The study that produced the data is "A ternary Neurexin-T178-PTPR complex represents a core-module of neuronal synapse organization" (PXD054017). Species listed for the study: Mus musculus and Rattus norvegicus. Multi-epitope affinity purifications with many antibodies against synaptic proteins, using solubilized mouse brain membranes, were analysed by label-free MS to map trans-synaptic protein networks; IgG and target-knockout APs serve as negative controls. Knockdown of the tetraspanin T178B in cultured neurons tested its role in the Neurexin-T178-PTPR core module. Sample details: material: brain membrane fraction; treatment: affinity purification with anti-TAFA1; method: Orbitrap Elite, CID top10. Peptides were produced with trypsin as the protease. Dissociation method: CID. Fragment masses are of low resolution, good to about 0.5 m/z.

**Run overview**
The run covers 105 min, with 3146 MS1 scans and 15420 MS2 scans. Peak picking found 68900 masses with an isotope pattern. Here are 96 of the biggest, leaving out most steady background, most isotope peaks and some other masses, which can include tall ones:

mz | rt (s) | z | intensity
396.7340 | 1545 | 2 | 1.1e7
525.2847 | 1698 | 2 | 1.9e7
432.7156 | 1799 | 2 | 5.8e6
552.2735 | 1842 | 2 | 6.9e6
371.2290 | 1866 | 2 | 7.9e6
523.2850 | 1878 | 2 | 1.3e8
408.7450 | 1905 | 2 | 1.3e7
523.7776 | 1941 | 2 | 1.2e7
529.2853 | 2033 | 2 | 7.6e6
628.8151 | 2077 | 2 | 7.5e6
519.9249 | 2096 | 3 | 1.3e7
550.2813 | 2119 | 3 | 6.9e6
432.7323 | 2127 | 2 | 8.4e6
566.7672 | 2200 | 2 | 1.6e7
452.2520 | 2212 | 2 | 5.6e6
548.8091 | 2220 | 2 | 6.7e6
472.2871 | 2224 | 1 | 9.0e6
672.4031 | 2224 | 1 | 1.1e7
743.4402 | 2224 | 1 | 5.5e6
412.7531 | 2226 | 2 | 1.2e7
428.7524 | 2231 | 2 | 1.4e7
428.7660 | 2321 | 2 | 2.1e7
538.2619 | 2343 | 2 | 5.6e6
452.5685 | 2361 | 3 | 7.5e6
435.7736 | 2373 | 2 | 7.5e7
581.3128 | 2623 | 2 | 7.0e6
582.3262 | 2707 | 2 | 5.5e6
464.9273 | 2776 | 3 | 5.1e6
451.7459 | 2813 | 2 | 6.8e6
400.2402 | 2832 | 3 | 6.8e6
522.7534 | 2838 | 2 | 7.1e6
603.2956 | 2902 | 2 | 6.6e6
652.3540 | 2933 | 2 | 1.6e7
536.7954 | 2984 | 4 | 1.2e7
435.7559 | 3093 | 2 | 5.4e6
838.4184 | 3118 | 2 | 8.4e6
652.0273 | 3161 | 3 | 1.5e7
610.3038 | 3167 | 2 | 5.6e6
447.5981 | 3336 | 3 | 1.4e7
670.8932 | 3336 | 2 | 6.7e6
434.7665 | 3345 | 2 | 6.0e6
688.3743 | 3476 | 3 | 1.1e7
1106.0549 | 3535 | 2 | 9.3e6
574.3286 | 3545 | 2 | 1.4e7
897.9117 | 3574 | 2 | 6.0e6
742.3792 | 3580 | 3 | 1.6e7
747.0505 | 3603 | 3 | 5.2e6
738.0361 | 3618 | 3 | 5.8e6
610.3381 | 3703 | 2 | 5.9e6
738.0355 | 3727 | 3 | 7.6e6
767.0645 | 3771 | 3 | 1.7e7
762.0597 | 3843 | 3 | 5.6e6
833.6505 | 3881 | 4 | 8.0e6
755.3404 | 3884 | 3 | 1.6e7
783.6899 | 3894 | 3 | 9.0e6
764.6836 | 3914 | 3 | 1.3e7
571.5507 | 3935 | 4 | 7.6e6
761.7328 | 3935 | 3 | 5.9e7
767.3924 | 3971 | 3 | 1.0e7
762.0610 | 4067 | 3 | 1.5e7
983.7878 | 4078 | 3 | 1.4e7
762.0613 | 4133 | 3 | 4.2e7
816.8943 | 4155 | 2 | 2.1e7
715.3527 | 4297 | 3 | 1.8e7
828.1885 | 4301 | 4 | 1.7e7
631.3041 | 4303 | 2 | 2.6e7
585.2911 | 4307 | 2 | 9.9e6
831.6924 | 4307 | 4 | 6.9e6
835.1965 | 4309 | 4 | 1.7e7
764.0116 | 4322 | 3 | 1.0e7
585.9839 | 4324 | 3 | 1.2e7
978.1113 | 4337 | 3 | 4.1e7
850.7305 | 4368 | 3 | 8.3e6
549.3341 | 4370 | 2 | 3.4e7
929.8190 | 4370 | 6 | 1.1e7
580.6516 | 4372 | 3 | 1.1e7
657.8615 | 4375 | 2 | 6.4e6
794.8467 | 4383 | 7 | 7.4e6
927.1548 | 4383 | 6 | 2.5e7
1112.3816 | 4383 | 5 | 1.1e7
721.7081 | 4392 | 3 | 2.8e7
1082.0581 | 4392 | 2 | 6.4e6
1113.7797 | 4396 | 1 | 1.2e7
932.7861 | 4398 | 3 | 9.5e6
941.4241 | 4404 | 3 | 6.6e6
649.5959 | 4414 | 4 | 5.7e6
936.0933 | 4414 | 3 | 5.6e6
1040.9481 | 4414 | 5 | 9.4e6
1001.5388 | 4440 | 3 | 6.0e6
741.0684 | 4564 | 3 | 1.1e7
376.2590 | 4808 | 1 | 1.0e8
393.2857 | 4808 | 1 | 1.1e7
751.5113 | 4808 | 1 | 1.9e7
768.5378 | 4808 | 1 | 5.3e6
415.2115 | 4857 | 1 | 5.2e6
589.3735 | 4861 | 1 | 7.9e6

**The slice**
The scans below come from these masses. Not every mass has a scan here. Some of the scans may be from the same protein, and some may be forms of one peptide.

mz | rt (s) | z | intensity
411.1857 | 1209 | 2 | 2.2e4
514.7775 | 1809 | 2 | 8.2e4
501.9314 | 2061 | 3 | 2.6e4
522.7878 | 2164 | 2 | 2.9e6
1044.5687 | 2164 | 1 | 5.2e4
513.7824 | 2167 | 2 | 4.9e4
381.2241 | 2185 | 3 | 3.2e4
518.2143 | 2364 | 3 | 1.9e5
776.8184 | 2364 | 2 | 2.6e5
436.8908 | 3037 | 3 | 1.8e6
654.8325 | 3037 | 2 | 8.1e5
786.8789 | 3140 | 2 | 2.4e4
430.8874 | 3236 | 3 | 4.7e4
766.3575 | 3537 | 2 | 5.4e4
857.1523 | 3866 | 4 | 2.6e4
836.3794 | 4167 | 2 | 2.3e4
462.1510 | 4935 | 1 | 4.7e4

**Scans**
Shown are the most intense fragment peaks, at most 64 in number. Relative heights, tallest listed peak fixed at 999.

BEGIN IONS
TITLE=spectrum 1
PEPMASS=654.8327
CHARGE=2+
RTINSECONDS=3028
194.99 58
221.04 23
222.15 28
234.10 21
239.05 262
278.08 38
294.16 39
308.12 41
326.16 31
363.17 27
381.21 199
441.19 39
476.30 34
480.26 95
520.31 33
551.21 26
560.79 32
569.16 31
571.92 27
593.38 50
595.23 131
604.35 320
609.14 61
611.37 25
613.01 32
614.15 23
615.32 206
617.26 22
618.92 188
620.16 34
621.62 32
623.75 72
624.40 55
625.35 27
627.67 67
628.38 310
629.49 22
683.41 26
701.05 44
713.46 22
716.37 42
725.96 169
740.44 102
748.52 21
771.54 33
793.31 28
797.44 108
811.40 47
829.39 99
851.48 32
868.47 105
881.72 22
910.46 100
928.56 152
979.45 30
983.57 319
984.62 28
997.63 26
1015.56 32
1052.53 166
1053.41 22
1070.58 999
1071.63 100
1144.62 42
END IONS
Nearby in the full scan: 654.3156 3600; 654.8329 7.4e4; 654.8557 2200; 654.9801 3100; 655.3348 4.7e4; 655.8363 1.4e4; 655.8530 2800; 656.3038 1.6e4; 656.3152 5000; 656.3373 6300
Peptide matches:
  THSDQFLVSFK	near certain, 99%
Protein: ATP synthase F(1) complex subunit gamma, mitochondrial (Atp5f1c, Q91VR2)
Peaks accounted for: 221.04 = b2-H2O, 239.05 = b2, 294.16 = y2, 308.12 = b3-H2O, 326.16 = b3, 363.17 = y3-H2O, 381.21 = y3, 441.19 = b4, 480.26 = y4, 551.21 = b5-H2O, 569.16 = b5, 593.38 = y5, 595.23 = y10-H2O^2, 604.35 = y10^2, 716.37 = b6, 740.44 = y6, 811.40 = b7-H2O, 829.39 = b7, 851.48 = y7-NH3, 868.47 = y7, 910.46 = b8-H2O, 928.56 = b8, 983.57 = y8, 984.62 = y8 M+1, 1015.56 = b9, 1052.53 = y9-H2O, 1053.41 = y9-H2O M+1, 1070.58 = y9, 1071.63 = y9 M+1, 1144.62 = b10-H2O

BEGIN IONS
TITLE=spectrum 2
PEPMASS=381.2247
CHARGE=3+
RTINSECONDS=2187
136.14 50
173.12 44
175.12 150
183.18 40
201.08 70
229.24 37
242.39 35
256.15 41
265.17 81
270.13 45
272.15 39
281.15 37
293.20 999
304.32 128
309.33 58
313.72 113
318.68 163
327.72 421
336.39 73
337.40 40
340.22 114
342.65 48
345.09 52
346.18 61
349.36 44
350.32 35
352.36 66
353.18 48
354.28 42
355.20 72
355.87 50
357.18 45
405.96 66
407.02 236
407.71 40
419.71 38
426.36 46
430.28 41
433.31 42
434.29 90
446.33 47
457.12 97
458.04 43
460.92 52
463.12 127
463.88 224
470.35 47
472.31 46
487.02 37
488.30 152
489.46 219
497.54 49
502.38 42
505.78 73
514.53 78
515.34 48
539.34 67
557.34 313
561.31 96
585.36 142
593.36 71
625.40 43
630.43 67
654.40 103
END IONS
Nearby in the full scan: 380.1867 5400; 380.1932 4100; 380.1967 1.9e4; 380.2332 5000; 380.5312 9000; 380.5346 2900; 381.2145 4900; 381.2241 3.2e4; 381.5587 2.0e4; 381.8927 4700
Peptide matches:
  LKDLSPIAER	near certain, 99%
Protein: Voltage-gated potassium channel subunit beta-1 (Kcnab1, P63143)
Peaks accounted for: 175.12 = y1, 293.20 = y5^2, 304.32 = y2, 318.68 = b6-H2O^2, 327.72 = b6^2, 340.22 = b3-NH3, 470.35 = b4, 488.30 = y4, 557.34 = b5, 585.36 = y5, 654.40 = b6

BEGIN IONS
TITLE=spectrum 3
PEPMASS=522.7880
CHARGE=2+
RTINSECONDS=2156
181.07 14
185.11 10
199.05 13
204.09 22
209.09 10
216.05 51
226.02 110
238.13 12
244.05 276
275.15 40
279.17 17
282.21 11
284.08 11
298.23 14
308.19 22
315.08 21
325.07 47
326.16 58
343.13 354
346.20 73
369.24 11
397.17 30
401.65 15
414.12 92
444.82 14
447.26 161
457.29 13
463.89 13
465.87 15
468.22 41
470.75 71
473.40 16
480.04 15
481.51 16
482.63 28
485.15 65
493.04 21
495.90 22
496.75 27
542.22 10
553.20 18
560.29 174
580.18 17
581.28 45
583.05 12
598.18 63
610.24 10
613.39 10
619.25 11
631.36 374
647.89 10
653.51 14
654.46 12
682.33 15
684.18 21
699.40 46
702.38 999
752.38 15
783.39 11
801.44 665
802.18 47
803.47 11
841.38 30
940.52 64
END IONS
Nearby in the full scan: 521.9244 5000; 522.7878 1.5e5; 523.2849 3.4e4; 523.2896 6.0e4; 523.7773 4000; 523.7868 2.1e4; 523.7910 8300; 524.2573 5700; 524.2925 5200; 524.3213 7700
Peptide matches:
  NEVAALTAAGK	near certain, 99%
Protein: ATP synthase F(1) complex subunit gamma, mitochondrial (Atp5f1c, Q91VR2)
Peaks accounted for: 204.09 = y2, 216.05 = a2, 226.02 = b2-H2O, 244.05 = b2, 275.15 = y3, 315.08 = a3, 325.07 = b3-H2O, 326.16 = b3-NH3, 343.13 = b3, 346.20 = y4, 397.17 = b4-NH3, 414.12 = b4, 447.26 = y5, 468.22 = b5-NH3, 485.15 = b5, 560.29 = y6, 581.28 = b6-NH3, 598.18 = b6, 631.36 = y7, 699.40 = b7, 702.38 = y8, 801.44 = y9, 841.38 = b9

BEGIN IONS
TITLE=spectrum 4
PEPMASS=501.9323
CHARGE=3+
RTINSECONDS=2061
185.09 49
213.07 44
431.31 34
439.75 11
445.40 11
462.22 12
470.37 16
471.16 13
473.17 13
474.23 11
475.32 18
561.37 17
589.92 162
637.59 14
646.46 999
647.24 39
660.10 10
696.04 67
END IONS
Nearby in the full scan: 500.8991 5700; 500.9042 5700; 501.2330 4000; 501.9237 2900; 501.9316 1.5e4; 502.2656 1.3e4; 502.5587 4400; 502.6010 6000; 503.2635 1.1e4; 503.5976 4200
Peptide matches:
  IVIGYQSHADTATK	very likely, 90%
Protein: Eukaryotic translation initiation factor 4E (Eif4e, P63073)
Peaks accounted for: 185.09 = a2, 213.07 = b2, 431.31 = y12^3, 589.92 = y11^2, 646.46 = y12^2, 696.04 = y13^2

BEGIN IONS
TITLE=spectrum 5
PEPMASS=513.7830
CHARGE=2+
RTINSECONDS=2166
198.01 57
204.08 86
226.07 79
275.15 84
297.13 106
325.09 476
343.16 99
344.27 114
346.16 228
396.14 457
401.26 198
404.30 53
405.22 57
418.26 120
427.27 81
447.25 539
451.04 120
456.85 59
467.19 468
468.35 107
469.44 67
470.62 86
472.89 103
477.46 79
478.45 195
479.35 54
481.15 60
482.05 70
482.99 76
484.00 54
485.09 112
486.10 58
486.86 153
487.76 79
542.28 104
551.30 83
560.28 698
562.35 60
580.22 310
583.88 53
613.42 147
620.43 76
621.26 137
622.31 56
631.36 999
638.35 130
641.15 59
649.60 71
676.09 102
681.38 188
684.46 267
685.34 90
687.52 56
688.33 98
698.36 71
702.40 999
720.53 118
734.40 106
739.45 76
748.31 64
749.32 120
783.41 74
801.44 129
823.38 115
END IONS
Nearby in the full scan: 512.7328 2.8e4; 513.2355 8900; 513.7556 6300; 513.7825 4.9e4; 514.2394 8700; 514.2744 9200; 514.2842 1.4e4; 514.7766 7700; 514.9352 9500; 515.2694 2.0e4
Against scan 3, the neutral mass is about 18.01 Da lighter. Shared peaks include scan 3's y2, y3, y4, y5, y6, y7, y8 and y9. Shifted by that mass: that scan's b2 to 226.07, b3 to 325.09, b4 to 396.14, b5 to 467.19, b6 to 580.22.
Peptide matches:
  NE(-18.01)VAALTAAGK	very likely, 90%
Protein: ATP synthase F(1) complex subunit gamma, mitochondrial (Atp5f1c, Q91VR2)
Peaks accounted for: 198.01 = a2, 204.08 = y2, 226.07 = b2, 275.15 = y3, 297.13 = a3, 325.09 = b3, 346.16 = y4, 396.14 = b4, 401.26 = y9^2, 447.25 = y5, 456.85 = y10^2, 467.19 = b5, 468.35 = b5 M+1, 542.28 = y6-H2O, 560.28 = y6, 562.35 = b6-H2O, 580.22 = b6, 631.36 = y7, 681.38 = b7, 702.40 = y8, 734.40 = b8-H2O, 783.41 = y9-H2O, 801.44 = y9, 823.38 = b9

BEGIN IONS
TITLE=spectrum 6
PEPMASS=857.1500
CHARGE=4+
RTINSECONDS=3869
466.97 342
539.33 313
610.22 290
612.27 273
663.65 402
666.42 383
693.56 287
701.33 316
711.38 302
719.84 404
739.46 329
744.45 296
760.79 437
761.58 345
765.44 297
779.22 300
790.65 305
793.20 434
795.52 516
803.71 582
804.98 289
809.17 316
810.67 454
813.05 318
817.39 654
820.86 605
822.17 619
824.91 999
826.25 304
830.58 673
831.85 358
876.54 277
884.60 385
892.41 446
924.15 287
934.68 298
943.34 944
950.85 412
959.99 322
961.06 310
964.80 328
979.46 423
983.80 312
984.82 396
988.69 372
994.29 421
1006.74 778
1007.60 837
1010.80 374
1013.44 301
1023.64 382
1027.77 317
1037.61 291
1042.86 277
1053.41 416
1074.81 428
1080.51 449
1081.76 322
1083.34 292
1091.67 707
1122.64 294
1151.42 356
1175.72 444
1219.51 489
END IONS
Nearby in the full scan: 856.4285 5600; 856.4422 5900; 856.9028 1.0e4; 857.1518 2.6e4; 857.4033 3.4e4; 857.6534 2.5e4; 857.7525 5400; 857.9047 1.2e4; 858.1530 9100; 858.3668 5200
Peptide matches: not identified

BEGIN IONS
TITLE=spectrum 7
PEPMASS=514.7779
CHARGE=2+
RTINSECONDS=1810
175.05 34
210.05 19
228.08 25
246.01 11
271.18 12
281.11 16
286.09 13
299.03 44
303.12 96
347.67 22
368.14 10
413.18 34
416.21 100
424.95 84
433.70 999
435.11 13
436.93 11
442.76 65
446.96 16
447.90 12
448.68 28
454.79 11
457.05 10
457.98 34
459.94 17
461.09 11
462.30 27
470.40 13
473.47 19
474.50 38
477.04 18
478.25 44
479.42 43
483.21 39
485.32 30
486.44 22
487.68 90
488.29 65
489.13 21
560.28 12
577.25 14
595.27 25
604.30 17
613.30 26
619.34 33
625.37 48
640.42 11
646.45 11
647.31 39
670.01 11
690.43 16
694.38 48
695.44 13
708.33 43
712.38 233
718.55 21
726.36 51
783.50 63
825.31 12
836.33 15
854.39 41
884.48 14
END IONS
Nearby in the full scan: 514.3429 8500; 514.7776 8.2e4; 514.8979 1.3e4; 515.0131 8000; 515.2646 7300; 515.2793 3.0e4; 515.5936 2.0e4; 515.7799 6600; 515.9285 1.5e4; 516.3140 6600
Peptide matches:
  GSTAS(-18.01)QVLQR	likely, 80%
Protein: Solute carrier family 25 member 3 (Slc25a3, Q8VEM8), if the peptide is right
Peaks accounted for: 175.05 = y1, 228.08 = b3-H2O, 299.03 = b4-H2O, 303.12 = y2, 416.21 = y3, 433.70 = y8-H2O^2, 442.76 = y8^2, 595.27 = b7-H2O, 613.30 = b7, 625.37 = y5-H2O, 694.38 = y6-H2O, 708.33 = b8-H2O, 712.38 = y6, 726.36 = b8, 783.50 = y7, 854.39 = b9

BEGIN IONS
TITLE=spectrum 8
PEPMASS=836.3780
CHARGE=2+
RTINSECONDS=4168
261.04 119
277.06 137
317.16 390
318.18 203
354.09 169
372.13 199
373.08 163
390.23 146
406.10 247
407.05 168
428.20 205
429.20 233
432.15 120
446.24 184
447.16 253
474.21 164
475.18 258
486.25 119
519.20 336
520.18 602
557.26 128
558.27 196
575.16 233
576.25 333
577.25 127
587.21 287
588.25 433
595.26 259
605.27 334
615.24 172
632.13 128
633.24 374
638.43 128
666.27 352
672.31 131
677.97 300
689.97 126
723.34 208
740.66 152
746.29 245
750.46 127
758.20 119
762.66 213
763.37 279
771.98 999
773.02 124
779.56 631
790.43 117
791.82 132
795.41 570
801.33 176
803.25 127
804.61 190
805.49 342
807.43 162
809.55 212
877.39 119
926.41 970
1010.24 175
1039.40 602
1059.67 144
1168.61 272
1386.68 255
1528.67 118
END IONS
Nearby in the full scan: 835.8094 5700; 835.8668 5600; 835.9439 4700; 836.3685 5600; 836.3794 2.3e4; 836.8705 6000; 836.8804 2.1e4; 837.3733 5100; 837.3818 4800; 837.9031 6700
Peptide matches:
  (+27.99)-WSAMEIMEAYSVAR	very likely, 85%
Protein: Voltage-gated potassium channel subunit beta-1 (Kcnab1, P63143)
Peaks accounted for: 373.08 = b3, 432.15 = y4, 520.18 = y9^2, 595.26 = y5, 605.27 = a5, 615.24 = b5-H2O, 633.24 = b5, 666.27 = y6, 746.29 = b6, 795.41 = y7, 877.39 = b7, 926.41 = y8, 1039.40 = y9, 1168.61 = y10

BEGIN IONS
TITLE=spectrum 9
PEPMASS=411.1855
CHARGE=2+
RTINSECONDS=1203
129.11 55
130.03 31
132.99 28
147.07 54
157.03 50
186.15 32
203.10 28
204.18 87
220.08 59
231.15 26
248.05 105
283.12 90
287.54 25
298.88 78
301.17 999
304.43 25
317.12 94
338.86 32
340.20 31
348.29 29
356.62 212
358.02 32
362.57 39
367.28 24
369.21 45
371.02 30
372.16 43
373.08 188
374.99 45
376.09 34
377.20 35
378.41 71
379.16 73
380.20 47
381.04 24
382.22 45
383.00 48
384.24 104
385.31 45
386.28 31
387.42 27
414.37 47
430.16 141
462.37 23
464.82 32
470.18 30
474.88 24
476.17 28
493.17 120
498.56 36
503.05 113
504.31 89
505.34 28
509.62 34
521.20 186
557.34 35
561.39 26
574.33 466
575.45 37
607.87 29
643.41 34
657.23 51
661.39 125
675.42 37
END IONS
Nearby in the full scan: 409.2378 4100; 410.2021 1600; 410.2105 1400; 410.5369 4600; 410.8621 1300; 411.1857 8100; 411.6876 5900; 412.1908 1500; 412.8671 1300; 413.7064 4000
Peptide matches:
  C(+57.02)SC(+57.02)LPGK	near certain, 99%
Protein: Chemokine-like protein TAFA-1 (Tafa1, Q7TPG8)
Peaks accounted for: 129.11 = y1-H2O, 132.99 = a1, 147.07 = y1, 186.15 = y2-H2O, 204.18 = y2, 220.08 = a2, 248.05 = b2, 283.12 = y3-H2O, 301.17 = y3, 414.37 = y4, 493.17 = a4, 521.20 = b4, 574.33 = y5, 575.45 = y5 M+1, 643.41 = y6-H2O, 657.23 = b6-H2O, 661.39 = y6

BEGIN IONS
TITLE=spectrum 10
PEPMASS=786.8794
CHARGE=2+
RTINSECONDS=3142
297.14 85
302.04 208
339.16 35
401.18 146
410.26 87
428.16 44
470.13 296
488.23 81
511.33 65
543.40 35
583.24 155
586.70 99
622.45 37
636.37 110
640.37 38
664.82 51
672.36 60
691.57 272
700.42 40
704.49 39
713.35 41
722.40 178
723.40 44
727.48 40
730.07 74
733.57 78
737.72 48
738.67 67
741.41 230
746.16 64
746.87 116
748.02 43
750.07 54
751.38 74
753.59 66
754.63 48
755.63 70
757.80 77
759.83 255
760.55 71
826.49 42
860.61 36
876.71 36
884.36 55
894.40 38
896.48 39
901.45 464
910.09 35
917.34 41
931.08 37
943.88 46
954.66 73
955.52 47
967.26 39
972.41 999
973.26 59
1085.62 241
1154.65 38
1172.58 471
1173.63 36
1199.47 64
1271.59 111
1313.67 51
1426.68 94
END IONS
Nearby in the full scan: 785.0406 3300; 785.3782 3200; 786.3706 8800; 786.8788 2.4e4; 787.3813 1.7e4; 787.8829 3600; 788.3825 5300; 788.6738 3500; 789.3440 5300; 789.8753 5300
Peptide matches:
  (+42.01)-MQVSIAC(+57.02)TEHNLK	near certain, 99%
Protein: Voltage-gated potassium channel subunit beta-1 (Kcnab1, P63143)
Peaks accounted for: 302.04 = b2, 401.18 = b3, 470.13 = b4-H2O, 488.23 = b4, 511.33 = y4, 543.40 = y9^2, 583.24 = b5-H2O, 586.70 = y10^2, 636.37 = y11^2, 640.37 = y5, 672.36 = b6, 691.57 = y12-H2O^2, 700.42 = y12^2, 741.41 = y6, 884.36 = y7-NH3, 901.45 = y7, 972.41 = y8, 973.26 = y8 M+1, 1085.62 = y9, 1154.65 = y10-H2O, 1172.58 = y10, 1173.63 = y10 M+1, 1199.47 = b10, 1271.59 = y11, 1313.67 = b11, 1426.68 = b12

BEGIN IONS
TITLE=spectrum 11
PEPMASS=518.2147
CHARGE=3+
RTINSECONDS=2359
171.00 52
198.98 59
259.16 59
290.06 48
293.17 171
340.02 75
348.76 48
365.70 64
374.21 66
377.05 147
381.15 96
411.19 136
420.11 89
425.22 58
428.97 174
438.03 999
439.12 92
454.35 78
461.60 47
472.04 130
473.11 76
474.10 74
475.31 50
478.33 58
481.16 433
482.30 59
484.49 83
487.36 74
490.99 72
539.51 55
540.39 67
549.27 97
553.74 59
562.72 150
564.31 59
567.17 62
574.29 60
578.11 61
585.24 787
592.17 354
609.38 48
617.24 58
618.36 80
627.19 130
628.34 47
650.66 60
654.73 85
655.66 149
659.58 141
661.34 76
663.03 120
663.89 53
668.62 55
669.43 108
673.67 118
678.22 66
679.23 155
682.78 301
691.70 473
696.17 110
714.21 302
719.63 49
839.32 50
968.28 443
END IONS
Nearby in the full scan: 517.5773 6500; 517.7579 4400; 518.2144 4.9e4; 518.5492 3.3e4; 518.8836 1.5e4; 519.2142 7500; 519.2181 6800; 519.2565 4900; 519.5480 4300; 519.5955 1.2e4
Peptide matches:
  AVEEYSC(+57.02)EFGSM(+15.99)K	near certain, 99%
Protein: Solute carrier family 25 member 3 (Slc25a3, Q8VEM8)
Peaks accounted for: 171.00 = b2, 293.17 = y5^2, 381.15 = y3, 411.19 = b7-H2O^2 or b4-H2O, 420.11 = b7^2 or y4-H2O, 438.03 = y4, 439.12 = y4 M+1, 481.16 = y8^2, 484.49 = b8^2, 549.27 = b9-H2O^2, 562.72 = y9^2, 567.17 = y5-H2O, 585.24 = y5, 592.17 = b5, 618.36 = y10-H2O^2, 627.19 = y10^2, 679.23 = b6, 682.78 = y11-H2O^2, 691.70 = y11^2, 714.21 = y6, 839.32 = b7, 968.28 = b8

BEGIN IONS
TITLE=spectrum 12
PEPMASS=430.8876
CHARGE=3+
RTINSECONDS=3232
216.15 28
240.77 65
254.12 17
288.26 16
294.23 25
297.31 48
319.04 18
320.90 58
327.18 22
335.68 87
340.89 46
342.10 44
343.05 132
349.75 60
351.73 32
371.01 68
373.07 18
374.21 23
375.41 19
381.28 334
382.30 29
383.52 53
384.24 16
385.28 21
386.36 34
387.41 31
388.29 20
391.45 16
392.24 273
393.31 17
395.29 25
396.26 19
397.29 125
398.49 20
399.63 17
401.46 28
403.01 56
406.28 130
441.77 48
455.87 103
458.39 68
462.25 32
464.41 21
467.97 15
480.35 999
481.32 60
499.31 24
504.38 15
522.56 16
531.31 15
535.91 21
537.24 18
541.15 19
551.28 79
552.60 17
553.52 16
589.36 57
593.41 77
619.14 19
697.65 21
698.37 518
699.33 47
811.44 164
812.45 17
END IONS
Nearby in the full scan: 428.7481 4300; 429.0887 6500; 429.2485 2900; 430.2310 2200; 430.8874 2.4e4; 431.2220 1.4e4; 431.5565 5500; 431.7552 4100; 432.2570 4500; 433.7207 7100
Relative to scan 1, the neutral mass is about 18.01 Da lighter. Shared peaks include scan 1's y2, y3, y4 and y5. Moved by the same mass: scan 1's b5 to 551.28, b6 to 698.37, b7 to 811.44.
Peptide matches:
  T(-18.01)HSDQFLVSFK	toss-up, 60%
  THS(-18.01)DQFLVSFK	long shot, 15%
  THSD(-18.01)QFLVSFK	long shot, 15%
Protein: ATP synthase F(1) complex subunit gamma, mitochondrial (Atp5f1c, Q91VR2)
Peaks accounted for (best match): 294.23 = y2, 297.31 = y5^2, 349.75 = b6^2, 381.28 = y3, 382.30 = y3 M+1, 397.29 = b7-H2O^2 or y10-H2O^3, 406.28 = b7^2, 455.87 = b8^2, 480.35 = y4, 481.32 = y4 M+1, 499.31 = b9^2, 535.91 = y9^2, 551.28 = b5, 593.41 = y5, 698.37 = b6, 699.33 = b6 M+1, 811.44 = b7, 812.45 = b7 M+1

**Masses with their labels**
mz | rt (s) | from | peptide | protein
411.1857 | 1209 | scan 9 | C(+57.02)SC(+57.02)LPGK | Tafa1
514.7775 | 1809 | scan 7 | GSTAS(-18.01)QVLQR (uncertain) | Slc25a3, if the peptide is right
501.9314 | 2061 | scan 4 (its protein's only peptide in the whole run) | IVIGYQSHADTATK | Eif4e (rests on one peptide)
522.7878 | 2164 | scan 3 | NEVAALTAAGK | Atp5f1c
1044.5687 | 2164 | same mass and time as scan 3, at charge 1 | NEVAALTAAGK | Atp5f1c
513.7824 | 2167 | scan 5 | NE(-18.01)VAALTAAGK | Atp5f1c
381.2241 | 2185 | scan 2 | LKDLSPIAER | Kcnab1
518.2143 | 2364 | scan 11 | AVEEYSC(+57.02)EFGSM(+15.99)K | Slc25a3
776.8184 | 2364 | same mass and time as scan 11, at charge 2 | AVEEYSC(+57.02)EFGSM(+15.99)K | Slc25a3
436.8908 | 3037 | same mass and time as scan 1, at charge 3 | THSDQFLVSFK | Atp5f1c
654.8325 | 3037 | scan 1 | THSDQFLVSFK | Atp5f1c
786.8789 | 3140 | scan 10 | (+42.01)-MQVSIAC(+57.02)TEHNLK | Kcnab1
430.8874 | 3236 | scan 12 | T(-18.01)HSDQFLVSFK (site uncertain) | Atp5f1c
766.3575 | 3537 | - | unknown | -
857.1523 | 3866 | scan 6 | unknown | -
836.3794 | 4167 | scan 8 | (+27.99)-WSAMEIMEAYSVAR | Kcnab1
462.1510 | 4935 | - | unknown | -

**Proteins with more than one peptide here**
- Scans 1, 3, 5 and 12: 2 peptides of ATP synthase F(1) complex subunit gamma, mitochondrial (Atp5f1c, Q91VR2). These scans cover residues 116-126 and 144-154 of its 298 residues.
- Scans 2, 8 and 10: 3 peptides of Voltage-gated potassium channel subunit beta-1 (Kcnab1, P63143). These scans cover residues 1-13, 224-237 and 323-332 of its 401 residues.